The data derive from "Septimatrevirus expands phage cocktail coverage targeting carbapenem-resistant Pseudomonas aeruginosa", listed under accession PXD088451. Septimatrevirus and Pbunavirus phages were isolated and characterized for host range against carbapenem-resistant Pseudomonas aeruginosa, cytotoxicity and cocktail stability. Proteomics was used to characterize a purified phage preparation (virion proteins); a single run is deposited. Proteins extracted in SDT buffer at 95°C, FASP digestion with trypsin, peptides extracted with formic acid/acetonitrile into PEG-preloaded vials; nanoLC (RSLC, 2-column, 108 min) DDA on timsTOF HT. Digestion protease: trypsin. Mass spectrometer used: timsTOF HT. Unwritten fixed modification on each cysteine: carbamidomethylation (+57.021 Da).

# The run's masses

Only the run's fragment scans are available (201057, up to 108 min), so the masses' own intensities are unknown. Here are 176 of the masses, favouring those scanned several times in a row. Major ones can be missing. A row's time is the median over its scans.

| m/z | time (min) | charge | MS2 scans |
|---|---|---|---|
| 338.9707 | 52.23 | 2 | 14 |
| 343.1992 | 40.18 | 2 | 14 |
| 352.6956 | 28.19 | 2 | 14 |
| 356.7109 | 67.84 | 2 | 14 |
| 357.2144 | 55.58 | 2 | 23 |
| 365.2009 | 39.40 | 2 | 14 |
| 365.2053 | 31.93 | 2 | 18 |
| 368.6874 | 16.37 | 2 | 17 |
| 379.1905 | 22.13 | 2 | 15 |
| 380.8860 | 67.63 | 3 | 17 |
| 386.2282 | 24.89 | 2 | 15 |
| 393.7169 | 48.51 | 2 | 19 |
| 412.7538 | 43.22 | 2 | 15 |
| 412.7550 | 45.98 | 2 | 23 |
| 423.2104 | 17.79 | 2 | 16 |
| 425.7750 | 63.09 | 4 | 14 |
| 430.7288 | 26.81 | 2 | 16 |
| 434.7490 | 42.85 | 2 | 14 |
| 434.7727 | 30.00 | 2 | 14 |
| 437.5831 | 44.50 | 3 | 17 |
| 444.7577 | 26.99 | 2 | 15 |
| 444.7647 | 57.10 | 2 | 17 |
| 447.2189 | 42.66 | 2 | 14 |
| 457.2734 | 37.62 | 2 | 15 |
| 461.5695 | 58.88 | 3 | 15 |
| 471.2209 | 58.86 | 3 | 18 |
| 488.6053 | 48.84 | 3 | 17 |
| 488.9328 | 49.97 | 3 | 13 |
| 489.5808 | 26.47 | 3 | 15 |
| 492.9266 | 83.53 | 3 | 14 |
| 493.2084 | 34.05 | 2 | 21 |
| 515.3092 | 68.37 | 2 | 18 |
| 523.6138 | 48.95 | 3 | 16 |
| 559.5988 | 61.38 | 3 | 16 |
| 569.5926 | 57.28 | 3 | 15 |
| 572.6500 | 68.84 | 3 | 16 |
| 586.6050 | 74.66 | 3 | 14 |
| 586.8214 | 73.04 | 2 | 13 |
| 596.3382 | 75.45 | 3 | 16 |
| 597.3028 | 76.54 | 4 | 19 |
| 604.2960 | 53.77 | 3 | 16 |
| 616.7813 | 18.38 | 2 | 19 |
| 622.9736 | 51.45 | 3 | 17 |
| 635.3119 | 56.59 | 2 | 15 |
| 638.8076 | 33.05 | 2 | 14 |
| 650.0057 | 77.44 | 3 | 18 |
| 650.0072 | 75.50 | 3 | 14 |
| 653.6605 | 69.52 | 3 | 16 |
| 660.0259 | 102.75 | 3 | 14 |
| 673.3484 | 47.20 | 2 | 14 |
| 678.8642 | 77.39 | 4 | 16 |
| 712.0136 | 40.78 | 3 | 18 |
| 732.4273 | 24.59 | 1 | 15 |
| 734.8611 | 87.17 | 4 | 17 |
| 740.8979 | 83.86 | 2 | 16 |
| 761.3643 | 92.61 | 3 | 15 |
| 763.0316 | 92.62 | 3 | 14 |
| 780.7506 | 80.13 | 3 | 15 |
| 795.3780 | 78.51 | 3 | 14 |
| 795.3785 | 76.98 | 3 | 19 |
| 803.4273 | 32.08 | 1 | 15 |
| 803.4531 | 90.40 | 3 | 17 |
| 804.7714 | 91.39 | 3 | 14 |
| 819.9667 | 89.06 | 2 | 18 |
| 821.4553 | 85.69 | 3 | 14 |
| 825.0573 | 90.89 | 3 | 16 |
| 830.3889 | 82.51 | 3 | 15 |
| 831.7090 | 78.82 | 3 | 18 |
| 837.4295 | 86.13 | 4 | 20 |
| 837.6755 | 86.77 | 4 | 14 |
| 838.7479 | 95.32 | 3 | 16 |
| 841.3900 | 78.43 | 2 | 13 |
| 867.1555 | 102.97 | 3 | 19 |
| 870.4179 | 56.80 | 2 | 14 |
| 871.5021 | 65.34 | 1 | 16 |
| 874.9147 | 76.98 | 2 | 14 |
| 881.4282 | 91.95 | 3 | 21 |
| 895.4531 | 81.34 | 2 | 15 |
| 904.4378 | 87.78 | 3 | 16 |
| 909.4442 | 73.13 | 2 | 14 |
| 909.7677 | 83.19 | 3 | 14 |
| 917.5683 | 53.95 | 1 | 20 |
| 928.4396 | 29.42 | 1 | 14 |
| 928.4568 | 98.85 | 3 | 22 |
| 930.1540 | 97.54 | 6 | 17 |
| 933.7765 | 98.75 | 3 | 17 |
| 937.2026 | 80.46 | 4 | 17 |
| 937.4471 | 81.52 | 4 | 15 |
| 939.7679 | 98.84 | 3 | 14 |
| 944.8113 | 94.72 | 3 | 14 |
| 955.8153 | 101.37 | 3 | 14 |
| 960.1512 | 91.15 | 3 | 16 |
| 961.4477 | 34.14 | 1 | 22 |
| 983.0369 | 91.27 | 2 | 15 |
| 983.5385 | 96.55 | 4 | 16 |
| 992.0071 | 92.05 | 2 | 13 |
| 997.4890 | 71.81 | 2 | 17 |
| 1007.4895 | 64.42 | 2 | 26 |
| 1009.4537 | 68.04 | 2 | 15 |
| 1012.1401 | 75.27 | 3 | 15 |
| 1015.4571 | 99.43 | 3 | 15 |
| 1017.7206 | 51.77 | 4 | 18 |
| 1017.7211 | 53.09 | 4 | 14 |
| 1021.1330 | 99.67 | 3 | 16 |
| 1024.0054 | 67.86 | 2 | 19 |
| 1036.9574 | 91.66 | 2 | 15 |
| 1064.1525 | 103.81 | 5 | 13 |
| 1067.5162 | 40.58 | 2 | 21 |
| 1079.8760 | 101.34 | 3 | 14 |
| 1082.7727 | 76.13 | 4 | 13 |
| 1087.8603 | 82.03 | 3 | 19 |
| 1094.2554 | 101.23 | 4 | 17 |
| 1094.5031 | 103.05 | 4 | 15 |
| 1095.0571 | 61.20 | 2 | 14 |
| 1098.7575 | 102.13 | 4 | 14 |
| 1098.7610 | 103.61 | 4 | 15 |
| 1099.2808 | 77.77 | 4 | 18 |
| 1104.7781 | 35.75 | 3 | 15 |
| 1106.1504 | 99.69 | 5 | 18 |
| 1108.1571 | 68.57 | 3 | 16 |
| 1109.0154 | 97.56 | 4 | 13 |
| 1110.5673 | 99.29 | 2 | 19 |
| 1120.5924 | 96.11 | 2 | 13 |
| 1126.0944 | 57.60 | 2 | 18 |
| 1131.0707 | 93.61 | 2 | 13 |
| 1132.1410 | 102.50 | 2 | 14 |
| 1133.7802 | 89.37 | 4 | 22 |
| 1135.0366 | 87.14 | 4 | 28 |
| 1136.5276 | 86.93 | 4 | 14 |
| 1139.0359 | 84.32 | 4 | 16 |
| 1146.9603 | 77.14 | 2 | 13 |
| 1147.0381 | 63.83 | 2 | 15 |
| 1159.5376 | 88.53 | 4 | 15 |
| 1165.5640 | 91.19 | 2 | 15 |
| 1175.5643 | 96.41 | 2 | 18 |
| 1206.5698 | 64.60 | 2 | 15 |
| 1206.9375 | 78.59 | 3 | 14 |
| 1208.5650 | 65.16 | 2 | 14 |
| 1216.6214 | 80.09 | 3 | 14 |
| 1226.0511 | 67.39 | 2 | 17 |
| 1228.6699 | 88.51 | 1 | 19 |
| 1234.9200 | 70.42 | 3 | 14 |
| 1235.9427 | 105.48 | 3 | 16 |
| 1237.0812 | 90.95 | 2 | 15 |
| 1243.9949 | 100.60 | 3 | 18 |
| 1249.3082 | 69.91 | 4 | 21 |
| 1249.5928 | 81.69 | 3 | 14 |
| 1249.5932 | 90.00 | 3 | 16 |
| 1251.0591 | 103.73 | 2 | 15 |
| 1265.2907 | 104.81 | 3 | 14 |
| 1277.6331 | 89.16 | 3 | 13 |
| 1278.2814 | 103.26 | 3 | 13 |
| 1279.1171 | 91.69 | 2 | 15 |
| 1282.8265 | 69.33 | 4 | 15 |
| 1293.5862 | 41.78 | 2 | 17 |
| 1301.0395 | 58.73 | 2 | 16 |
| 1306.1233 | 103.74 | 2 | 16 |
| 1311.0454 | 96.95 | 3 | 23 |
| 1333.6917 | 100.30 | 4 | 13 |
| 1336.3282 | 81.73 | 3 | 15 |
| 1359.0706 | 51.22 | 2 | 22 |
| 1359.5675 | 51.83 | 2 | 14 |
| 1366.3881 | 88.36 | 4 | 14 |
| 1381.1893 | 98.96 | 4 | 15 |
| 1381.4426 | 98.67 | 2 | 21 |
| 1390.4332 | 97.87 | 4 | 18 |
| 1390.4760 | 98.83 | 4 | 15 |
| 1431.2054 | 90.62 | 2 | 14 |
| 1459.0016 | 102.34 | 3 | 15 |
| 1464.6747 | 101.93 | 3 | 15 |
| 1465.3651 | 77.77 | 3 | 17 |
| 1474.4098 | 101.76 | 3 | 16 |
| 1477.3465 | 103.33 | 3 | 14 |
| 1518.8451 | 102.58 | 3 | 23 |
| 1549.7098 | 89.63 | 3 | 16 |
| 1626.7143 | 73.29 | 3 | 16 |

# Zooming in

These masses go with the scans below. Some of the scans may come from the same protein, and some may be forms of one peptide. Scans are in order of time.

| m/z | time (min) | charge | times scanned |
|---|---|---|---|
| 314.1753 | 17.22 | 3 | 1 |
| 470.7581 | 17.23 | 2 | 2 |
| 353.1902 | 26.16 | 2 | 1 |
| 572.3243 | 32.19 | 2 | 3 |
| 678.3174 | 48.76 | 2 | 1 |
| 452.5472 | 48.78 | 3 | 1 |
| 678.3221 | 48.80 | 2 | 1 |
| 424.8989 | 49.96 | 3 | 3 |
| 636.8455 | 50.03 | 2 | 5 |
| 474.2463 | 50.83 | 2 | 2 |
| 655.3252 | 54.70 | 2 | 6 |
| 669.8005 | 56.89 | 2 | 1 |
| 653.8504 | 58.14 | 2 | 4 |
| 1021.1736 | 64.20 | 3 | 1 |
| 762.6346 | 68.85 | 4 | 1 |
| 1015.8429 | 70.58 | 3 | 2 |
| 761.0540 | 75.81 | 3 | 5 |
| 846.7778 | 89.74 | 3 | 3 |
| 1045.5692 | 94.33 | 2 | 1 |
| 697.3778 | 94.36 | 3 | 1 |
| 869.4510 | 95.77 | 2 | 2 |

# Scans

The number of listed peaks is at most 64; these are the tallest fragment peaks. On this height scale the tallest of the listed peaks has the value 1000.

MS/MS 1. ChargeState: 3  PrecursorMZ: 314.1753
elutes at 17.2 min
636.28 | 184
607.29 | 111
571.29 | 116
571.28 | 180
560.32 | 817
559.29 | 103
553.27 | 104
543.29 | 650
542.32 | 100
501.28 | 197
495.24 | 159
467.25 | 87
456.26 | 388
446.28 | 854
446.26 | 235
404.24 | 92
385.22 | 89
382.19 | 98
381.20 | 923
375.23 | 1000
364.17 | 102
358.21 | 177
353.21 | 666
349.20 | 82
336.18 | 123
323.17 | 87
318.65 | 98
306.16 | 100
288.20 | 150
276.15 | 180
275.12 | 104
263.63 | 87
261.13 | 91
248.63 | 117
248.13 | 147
Likeliest peptide: RSHNASLR [99%]
Peaks accounted for:
248.13	b4++
275.12	b5-NH3++
288.20	y2
318.65	b6-NH3++
349.20	y6++
353.21	a3
358.21	y3-NH3
364.17	b3-NH3
375.23	y3
381.20	b3
446.28	y4
467.25	a4
495.24	b4
543.29	y5-NH3
560.32	y5
636.28	b6-NH3

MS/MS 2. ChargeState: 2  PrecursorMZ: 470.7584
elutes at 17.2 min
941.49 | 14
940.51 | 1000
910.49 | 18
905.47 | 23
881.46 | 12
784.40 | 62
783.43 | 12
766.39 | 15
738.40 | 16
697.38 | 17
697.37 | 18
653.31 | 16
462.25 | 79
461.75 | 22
Likeliest peptide: RSHNASLR [99%]
Peaks accounted for:
461.75	prec-H2O++
462.25	prec-NH3++
653.31	b6
697.37	y6
738.40	a7
766.39	b7
784.40	y7
940.51	prec

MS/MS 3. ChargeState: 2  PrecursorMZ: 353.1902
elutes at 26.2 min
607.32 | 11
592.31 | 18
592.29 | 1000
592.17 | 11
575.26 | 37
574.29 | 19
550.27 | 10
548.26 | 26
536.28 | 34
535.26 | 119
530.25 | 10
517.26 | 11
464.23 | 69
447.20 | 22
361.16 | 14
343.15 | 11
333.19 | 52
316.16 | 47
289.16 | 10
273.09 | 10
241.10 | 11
Likeliest peptide: IGAMTGR [99%]
Peaks accounted for:
316.16	y3-NH3
333.19	y3
447.20	y4-NH3
464.23	y4
517.26	y5-H2O
535.26	y5
574.29	y6-H2O
575.26	y6-NH3
592.29	y6

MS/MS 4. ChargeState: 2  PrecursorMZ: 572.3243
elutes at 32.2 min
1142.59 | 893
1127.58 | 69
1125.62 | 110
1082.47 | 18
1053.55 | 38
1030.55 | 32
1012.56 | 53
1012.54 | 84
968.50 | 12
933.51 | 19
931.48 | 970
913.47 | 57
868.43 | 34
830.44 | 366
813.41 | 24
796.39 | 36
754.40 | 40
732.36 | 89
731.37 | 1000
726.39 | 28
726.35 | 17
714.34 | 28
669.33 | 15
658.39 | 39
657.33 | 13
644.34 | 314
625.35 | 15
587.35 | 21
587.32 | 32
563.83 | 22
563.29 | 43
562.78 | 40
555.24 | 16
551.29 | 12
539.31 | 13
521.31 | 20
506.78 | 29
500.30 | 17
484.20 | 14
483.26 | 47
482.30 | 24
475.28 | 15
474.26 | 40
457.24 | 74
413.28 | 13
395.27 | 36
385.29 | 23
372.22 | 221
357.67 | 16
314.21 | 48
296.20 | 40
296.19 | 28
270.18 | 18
Likeliest peptide: LVTVSGSQPQK [99%]
Peaks accounted for:
296.19	b3-H2O
314.21	b3
357.67	y7-NH3++
372.22	y3
395.27	b4-H2O
413.28	b4
457.24	y9-H2O++
482.30	b5-H2O
483.26	y4-NH3
500.30	b5
506.78	y10-H2O++
539.31	b6-H2O
587.32	y5
644.34	y6
714.34	y7-NH3
731.37	y7
754.40	b8-H2O
813.41	y8-NH3
830.44	y8
913.47	y9-H2O
931.48	y9
1012.54	y10-H2O
1030.55	y10

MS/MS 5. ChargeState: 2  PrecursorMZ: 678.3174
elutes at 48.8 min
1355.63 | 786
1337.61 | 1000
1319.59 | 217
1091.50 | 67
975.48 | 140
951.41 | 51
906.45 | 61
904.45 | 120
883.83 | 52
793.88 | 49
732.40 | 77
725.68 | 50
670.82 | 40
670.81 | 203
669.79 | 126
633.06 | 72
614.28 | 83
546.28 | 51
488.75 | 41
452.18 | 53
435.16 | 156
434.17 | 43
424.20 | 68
Likeliest peptide: QHDAPFNWGQR [90%]
Peaks accounted for:
424.20	a4
434.17	b4-H2O
435.16	b4-NH3
452.18	b4
546.28	y4
614.28	y10++
904.45	y7
975.48	y8
1355.63	prec

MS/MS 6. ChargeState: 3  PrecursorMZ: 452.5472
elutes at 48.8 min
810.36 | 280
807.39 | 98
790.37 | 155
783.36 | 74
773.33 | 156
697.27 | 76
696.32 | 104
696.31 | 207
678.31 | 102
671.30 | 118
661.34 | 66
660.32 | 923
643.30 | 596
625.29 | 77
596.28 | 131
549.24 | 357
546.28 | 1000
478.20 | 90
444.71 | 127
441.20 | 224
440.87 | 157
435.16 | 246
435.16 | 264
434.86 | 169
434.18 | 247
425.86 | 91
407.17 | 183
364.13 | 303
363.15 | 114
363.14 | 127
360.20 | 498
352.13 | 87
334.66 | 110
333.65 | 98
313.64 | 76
Likeliest peptide: QHDAPFNWGQR [90%]
Peaks accounted for:
360.20	y3
364.13	b3-NH3
434.18	b4-H2O
435.16	b4-NH3
546.28	y4
549.24	b5
643.30	y5-NH3
660.32	y5
678.31	b6-H2O
696.31	b6
790.37	y6-NH3
807.39	y6
810.36	b7

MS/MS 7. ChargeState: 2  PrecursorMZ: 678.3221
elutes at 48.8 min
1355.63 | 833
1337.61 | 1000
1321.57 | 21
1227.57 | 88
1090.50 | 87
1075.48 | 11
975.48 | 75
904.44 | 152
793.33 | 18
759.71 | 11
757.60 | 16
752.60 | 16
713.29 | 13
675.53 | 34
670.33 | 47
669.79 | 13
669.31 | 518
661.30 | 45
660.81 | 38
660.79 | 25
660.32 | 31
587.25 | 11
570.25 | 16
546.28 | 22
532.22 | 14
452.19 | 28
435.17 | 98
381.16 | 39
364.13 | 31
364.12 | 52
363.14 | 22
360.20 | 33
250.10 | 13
Same precursor as scan 5 and at about the same time. Recurring here: scan 5's b4, y4, y7 and y8.
Likeliest peptide: QHDAPFNWGQR [99%]
Peaks accounted for:
360.20	y3
363.14	b3-H2O
364.12	b3-NH3
381.16	b3
435.17	b4-NH3
452.19	b4
532.22	b5-NH3
546.28	y4
660.32	y5
669.31	prec-H2O++
669.79	prec-NH3++
793.33	b7-NH3
904.44	y7
975.48	y8
1090.50	y9
1227.57	y10
1355.63	prec

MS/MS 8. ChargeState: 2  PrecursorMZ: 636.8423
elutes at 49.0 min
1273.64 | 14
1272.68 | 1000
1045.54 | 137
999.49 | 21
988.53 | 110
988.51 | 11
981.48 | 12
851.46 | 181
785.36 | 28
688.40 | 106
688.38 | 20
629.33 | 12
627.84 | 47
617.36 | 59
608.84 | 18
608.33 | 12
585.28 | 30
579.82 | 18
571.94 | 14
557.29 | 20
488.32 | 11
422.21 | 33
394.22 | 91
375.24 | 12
Likeliest peptide: GGIGHYAELTVR [99%]
Peaks accounted for:
375.24	y3
394.22	a5
422.21	b5
488.32	y4
557.29	a6
579.82	y10++
585.28	b6
608.33	y11++
617.36	y5
627.84	prec-H2O++
688.40	y6
785.36	b8
851.46	y7
981.48	b10-H2O
988.53	y8
999.49	b10
1045.54	y9
1272.68	prec

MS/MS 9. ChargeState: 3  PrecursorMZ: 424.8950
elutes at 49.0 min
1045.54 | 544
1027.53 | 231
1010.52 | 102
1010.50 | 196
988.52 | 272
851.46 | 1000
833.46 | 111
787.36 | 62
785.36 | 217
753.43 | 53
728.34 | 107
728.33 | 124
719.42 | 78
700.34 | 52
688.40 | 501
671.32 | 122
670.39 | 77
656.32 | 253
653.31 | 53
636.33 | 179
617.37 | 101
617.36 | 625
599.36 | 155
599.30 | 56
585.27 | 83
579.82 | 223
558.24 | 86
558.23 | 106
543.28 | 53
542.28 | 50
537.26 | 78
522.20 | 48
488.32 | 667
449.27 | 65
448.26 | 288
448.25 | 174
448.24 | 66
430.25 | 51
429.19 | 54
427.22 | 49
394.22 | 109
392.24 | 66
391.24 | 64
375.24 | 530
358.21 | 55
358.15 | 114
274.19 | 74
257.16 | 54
The same neutral mass as scan 8, in a different charge state and at about the same time. Shared peaks include scan 8's y3, y4, y5, y6, y7, y8, y9 and y10++.
Likeliest peptide: GGIGHYAELTVR [99%]
Peaks accounted for:
257.16	y2-NH3
358.15	int(GHY)
358.21	y3-NH3
375.24	y3
429.19	int(GHYA)
488.32	y4
579.82	y10++
585.27	b6
617.36	y5
656.32	b7
670.39	y6-H2O
688.40	y6
785.36	b8
833.46	y7-H2O
851.46	y7
988.52	y8
1027.53	y9-H2O
1045.54	y9

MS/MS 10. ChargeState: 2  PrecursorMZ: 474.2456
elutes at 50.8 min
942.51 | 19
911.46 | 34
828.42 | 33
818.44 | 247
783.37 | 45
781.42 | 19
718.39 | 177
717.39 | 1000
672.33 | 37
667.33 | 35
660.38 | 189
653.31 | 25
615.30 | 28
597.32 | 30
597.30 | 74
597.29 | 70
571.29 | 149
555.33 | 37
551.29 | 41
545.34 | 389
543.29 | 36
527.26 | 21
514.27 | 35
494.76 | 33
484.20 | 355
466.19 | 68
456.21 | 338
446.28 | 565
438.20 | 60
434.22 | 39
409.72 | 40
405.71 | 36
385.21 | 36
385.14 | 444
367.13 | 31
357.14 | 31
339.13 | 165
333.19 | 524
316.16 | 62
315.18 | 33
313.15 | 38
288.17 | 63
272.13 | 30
Likeliest peptide: ETGDVLWK [99%]
Peaks accounted for:
272.13	int(GDV)
315.18	y2-H2O
316.16	y2-NH3
333.19	y2
385.14	b4-H2O
409.72	y7++
446.28	y3
484.20	b5-H2O
514.27	int(DVLW)
545.34	y4
597.29	b6-H2O
615.30	b6
660.38	y5
717.39	y6
783.37	b7-H2O
818.44	y7

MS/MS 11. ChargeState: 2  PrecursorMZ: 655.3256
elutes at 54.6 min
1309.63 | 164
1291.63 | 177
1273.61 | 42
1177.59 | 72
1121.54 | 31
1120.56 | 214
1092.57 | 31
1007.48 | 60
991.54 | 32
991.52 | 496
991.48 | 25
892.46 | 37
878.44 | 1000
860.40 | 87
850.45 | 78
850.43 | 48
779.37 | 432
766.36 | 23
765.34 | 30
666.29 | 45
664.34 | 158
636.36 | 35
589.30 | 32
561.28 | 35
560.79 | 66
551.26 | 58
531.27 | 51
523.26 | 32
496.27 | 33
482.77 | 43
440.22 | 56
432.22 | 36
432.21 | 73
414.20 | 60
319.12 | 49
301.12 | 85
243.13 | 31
Likeliest peptide: unassigned

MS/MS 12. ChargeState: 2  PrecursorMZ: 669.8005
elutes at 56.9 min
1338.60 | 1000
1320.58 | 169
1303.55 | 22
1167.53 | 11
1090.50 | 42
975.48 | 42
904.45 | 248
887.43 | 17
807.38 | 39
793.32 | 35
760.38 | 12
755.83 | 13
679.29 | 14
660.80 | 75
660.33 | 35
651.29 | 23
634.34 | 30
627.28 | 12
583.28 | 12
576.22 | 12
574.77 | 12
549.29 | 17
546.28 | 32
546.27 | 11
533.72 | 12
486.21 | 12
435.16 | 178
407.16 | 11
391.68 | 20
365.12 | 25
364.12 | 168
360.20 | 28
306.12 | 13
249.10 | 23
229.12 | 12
Relative to scan 6, this peptide measures about 17.03 Da lighter. Shared peaks include that scan's y3, y4, y5 and y6. Moved by the same mass: scan 6's b6 to 679.29, b7 to 793.32.
Likeliest peptide: [-17.0265]-QHDAPFNWGQR [99%]
Peaks accounted for:
249.10	b2
360.20	y3
364.12	b3
435.16	b4
546.28	y4
651.29	a6
660.33	y5
660.80	prec-H2O++
679.29	b6
793.32	b7
807.38	y6
904.45	y7
975.48	y8
1090.50	y9
1338.60	prec

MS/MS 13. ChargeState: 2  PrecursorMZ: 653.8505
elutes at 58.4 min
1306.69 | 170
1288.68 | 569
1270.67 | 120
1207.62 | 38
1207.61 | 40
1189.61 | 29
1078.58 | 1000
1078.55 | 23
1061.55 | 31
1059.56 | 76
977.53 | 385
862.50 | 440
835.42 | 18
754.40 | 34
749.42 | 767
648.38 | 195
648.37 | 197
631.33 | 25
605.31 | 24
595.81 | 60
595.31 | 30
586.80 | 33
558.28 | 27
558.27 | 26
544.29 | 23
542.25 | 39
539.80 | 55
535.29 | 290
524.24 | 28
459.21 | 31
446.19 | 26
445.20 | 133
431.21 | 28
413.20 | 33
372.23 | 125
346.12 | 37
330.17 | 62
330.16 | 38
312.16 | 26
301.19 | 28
Likeliest peptide: VETDLTLYAGPK [99%]
Peaks accounted for:
301.19	y3
312.16	b3-H2O
330.16	b3
346.12	int(ETD)
372.23	y4
431.21	int(TDLT)
445.20	b4
535.29	y5
539.80	y10++
558.27	b5
595.31	y11-H2O++
595.81	y11-NH3++
648.37	y6
749.42	y7
754.40	b7-H2O
862.50	y8
977.53	y9
1061.55	y10-NH3
1078.58	y10
1189.61	y11-H2O
1207.62	y11
1306.69	prec

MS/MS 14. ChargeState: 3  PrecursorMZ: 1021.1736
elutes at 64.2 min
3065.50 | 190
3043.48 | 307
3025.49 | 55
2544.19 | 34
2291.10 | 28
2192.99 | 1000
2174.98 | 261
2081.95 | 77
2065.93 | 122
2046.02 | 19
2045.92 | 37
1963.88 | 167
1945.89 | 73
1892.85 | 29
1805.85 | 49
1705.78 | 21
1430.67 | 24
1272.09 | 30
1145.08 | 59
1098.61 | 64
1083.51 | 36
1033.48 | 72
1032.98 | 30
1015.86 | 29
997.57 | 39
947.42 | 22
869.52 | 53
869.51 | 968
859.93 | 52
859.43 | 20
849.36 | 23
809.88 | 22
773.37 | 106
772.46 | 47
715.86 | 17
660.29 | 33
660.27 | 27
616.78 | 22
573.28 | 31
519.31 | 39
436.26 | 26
Likeliest peptide: KDGETELPDM[+15.9949]VISGESTSATQPPGVTTLGK [90%]
Peaks accounted for:
519.31	y5
660.27	b6
772.46	y8
773.37	b7
859.43	y18++
869.51	y9
997.57	y10
1032.98	b20++
1033.48	b20++ 13C
1098.61	y11
1145.08	y23++
1272.09	b25++
1805.85	b17
1892.85	b18
1945.89	b19-H2O
1963.88	b19
2174.98	b21-H2O
2192.99	b21

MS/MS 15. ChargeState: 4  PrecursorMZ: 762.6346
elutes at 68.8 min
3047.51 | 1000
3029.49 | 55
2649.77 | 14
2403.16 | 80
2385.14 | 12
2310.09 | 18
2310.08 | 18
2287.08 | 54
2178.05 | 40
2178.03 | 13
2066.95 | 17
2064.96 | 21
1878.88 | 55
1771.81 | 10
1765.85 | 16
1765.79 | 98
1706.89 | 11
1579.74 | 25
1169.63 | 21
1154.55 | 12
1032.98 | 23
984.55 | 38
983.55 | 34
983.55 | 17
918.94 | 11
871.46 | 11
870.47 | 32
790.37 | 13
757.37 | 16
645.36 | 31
Likeliest peptide: KAGSTTVPQIWIGETHVGGCDDLHALER [90%]
Peaks accounted for:
645.36	b7
790.37	y14++
870.47	b9
983.55	b10
984.55	b10 13C
1032.98	y18++
1169.63	b11
1579.74	y14
1706.89	b16
1765.79	y16
1878.88	y17
2064.96	y18
2178.03	y19
2310.08	b22
2385.14	y21-H2O
2403.16	y21
3047.51	prec

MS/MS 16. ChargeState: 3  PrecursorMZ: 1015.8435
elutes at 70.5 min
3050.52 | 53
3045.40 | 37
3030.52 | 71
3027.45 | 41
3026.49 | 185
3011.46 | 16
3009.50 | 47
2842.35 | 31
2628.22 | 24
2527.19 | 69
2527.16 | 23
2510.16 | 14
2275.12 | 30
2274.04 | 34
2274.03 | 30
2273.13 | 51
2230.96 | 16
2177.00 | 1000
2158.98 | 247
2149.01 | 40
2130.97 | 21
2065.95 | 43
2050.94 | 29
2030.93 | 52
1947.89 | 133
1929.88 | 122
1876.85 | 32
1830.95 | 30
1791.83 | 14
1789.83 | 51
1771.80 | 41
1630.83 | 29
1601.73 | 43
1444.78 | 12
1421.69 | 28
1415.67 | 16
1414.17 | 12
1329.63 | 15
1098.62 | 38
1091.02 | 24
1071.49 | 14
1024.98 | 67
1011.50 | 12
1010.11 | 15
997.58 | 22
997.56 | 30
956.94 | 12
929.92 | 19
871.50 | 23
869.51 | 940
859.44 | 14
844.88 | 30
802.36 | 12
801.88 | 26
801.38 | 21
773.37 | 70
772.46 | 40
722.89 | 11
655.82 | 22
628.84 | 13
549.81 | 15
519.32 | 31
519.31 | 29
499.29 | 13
Relative to scan 14, the neutral mass is about 15.99 Da lighter. Recurring here: scan 14's b7, y5, y8, y9, y10, y11 and y18++. Shifted by that mass, divided by the ion's charge: that scan's b17 to 1789.83, b18 to 1876.85, b19 to 1947.89, b20++ to 1024.98, b21 to 2177.00.
Likeliest peptide: KDGETELPDMVISGESTSATQPPGVTTLGK [99%]
Peaks accounted for:
499.29	y10++
519.31	y5
549.81	y11++
628.84	y13++
655.82	b12-H2O++
722.89	y15++
772.46	y8
773.37	b7
801.38	b15++
844.88	b16++
859.44	y18++
869.51	y9
929.92	b18-H2O++
997.56	y10
1024.98	b20++
1098.62	y11
1415.67	b13
1421.69	b28++
1444.78	y15
1601.73	b15
1630.83	y17
1771.80	b17-H2O
1789.83	b17
1830.95	y19
1876.85	b18
1929.88	b19-H2O
1947.89	b19
2030.93	b20-H2O
2149.01	a21
2158.98	b21-H2O
2177.00	b21
2273.13	y23
2274.04	b22
2510.16	b25-NH3
2527.19	b25
2628.22	b26
2842.35	b28

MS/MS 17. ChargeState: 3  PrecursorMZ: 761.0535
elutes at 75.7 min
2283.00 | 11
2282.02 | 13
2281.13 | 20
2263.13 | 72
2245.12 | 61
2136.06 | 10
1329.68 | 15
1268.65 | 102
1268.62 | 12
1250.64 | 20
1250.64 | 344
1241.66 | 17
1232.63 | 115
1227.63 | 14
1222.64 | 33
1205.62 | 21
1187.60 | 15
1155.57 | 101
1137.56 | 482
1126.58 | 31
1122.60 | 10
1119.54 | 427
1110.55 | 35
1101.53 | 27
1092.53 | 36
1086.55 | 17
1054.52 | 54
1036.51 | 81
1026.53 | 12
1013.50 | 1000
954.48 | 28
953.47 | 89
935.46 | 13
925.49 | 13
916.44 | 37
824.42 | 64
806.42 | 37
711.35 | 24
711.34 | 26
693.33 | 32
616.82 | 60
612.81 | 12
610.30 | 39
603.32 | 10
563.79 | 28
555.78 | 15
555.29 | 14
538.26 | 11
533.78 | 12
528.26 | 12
Likeliest peptide: GHSQSLTLETTLPGSDLSFYK [90%]
Peaks accounted for:
563.79	y10++
610.30	b6
693.33	b7-H2O
711.34	b7
806.42	b8-H2O
824.42	b8
916.44	y8
935.46	b9-H2O
953.47	b9
1013.50	y9
1026.53	a10
1036.51	b10-H2O
1054.52	b10
1126.58	y10
1137.56	b11-H2O
1155.57	b11
1227.63	y11
1250.64	b12-H2O
1268.65	b12
2281.13	prec

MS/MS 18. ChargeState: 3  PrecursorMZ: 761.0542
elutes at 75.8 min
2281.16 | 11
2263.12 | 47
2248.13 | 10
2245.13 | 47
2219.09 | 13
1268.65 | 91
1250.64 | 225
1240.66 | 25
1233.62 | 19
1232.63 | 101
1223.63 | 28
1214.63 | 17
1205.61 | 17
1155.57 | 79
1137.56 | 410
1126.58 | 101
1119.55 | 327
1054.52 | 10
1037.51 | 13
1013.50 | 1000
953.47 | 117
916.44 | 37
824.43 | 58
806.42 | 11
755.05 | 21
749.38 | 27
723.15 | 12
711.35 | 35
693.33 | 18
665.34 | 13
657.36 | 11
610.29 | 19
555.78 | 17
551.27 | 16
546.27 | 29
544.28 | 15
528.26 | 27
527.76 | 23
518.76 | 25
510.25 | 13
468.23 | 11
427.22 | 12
The same precursor as scan 17 and at about the same time. The peaks in common include that scan's b8, b9, b10, b11, b12, y8, y9 and y10.
Likeliest peptide: GHSQSLTLETTLPGSDLSFYK [99%]
Peaks accounted for:
468.23	b9-H2O++
518.76	b10-H2O++
527.76	b10++
528.26	b10++ 13C
544.28	y4
610.29	b6
657.36	y5
693.33	b7-H2O
711.35	b7
755.05	prec-H2O+++
806.42	b8-H2O
824.43	b8
916.44	y8
953.47	b9
1013.50	y9
1054.52	b10
1126.58	y10
1137.56	b11-H2O
1155.57	b11
1240.66	a12
1250.64	b12-H2O
1268.65	b12

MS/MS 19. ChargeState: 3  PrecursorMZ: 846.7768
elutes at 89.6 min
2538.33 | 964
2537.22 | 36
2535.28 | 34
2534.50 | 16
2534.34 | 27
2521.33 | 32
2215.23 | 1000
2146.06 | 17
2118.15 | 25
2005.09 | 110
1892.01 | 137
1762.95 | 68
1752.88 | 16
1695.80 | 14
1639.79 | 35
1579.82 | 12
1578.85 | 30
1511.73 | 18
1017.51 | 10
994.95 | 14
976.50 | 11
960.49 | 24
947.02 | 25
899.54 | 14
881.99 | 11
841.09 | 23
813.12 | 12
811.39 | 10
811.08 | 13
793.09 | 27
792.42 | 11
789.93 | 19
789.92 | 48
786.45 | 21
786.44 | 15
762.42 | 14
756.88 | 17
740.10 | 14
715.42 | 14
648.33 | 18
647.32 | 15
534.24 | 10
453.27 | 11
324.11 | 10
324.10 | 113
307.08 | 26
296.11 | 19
Likeliest peptide: YCPLLEAIGTHQQQLAQDILAR [99%]
Peaks accounted for:
296.11	a2
324.10	b2
534.24	b4
647.32	b5
715.42	y6
786.45	y7
789.92	y14++
792.42	y21+++
811.39	b14-H2O++
841.09	prec-NH3+++
881.99	y16++
899.54	y8
960.49	b8
976.50	b17++
1017.51	b9
1511.73	b13
1578.85	y14
1639.79	b14
1752.88	b15
1762.95	y16
1892.01	y17
2005.09	y18
2118.15	y19
2215.23	y20
2538.33	prec

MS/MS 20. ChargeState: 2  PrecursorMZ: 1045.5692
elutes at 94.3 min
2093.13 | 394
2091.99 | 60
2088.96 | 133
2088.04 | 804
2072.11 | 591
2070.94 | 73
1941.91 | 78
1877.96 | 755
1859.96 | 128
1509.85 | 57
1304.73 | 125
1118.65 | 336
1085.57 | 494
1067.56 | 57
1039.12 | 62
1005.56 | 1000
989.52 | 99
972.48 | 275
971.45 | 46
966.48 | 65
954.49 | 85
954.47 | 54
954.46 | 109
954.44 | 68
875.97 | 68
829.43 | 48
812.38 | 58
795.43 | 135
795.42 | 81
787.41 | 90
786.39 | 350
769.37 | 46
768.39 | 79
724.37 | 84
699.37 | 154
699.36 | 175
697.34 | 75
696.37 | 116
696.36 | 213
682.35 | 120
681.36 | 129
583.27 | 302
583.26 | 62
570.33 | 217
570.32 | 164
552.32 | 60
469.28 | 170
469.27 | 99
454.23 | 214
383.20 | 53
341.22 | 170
Likeliest peptide: LVQQTESWLPIVLEYSGK [99%]
Peaks accounted for:
341.22	b3
454.23	y4
469.28	b4
552.32	b5-H2O
570.32	b5
583.27	y5
681.36	b6-H2O
682.35	b6-NH3
696.36	y6
696.37	y12++
699.36	b6
768.39	b7-H2O
769.37	b7-NH3
786.39	b7
795.42	y7
954.47	b8-H2O
972.48	b8
1005.56	y9
1067.56	b9-H2O
1085.57	b9
1118.65	y10
1304.73	y11
1859.96	y16-H2O
1877.96	y16

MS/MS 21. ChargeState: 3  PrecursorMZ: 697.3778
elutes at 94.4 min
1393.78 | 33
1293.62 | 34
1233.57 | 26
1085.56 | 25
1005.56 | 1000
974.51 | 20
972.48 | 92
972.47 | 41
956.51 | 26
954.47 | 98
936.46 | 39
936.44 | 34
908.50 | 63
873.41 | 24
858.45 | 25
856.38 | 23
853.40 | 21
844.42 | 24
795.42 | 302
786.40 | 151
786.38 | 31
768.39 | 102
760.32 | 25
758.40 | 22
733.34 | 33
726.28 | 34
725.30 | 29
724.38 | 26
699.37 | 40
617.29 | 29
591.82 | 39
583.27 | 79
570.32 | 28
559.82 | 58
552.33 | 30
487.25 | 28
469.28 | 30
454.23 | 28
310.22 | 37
The same neutral mass as scan 20, at another charge and at about the same time. Recurring here: scan 20's b6, b7, b8, b9, y4, y5, y7 and y9.
Likeliest peptide: LVQQTESWLPIVLEYSGK [99%]
Peaks accounted for:
454.23	y4
469.28	b4
559.82	y10++
570.32	b5
583.27	y5
699.37	b6
758.40	a7
768.39	b7-H2O
786.40	b7
795.42	y7
908.50	y8
954.47	b8-H2O
972.48	b8
1005.56	y9
1085.56	b9

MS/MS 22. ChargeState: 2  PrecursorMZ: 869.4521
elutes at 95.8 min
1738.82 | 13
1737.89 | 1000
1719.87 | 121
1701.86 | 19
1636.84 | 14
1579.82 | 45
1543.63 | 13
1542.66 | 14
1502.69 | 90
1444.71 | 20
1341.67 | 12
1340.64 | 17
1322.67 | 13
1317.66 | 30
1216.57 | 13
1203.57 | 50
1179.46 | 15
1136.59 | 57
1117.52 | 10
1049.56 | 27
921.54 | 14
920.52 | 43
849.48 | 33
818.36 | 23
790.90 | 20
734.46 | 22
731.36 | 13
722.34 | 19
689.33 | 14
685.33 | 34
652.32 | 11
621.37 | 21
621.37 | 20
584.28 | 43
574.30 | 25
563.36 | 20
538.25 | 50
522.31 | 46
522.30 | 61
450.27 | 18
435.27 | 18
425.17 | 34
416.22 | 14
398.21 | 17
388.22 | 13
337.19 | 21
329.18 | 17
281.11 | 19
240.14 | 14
Likeliest peptide: TGLGSWSEADLVSFLR [99%]
Peaks accounted for:
329.18	b4
388.22	a5
398.21	b5-H2O
416.22	b5
435.27	y3
522.30	y4
584.28	b6-H2O
621.37	y5
689.33	b7
734.46	y6
818.36	b8
849.48	y7
920.52	y8
1049.56	y9
1117.52	b11
1136.59	y10
1216.57	b12
1322.67	y11
1579.82	y14
1636.84	y15
1737.89	prec

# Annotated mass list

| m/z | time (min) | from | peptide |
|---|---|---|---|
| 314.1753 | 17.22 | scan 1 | RSHNASLR |
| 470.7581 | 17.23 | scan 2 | RSHNASLR |
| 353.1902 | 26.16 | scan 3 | IGAMTGR |
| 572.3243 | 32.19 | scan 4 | LVTVSGSQPQK |
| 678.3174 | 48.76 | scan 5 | QHDAPFNWGQR |
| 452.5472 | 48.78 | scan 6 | QHDAPFNWGQR |
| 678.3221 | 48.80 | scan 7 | QHDAPFNWGQR |
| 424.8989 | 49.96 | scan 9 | GGIGHYAELTVR |
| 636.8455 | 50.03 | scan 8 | GGIGHYAELTVR |
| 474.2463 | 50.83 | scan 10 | ETGDVLWK |
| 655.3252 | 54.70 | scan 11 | unknown |
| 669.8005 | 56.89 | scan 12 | [-17.0265]-QHDAPFNWGQR |
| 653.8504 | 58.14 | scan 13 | VETDLTLYAGPK |
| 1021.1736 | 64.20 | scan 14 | KDGETELPDM[+15.9949]VISGESTSATQPPGVTTLGK |
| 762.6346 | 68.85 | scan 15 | KAGSTTVPQIWIGETHVGGCDDLHALER |
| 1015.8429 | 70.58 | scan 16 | KDGETELPDMVISGESTSATQPPGVTTLGK |
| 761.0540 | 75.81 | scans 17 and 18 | GHSQSLTLETTLPGSDLSFYK |
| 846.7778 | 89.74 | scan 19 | YCPLLEAIGTHQQQLAQDILAR |
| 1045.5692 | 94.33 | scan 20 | LVQQTESWLPIVLEYSGK |
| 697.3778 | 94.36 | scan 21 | LVQQTESWLPIVLEYSGK |
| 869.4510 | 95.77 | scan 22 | TGLGSWSEADLVSFLR |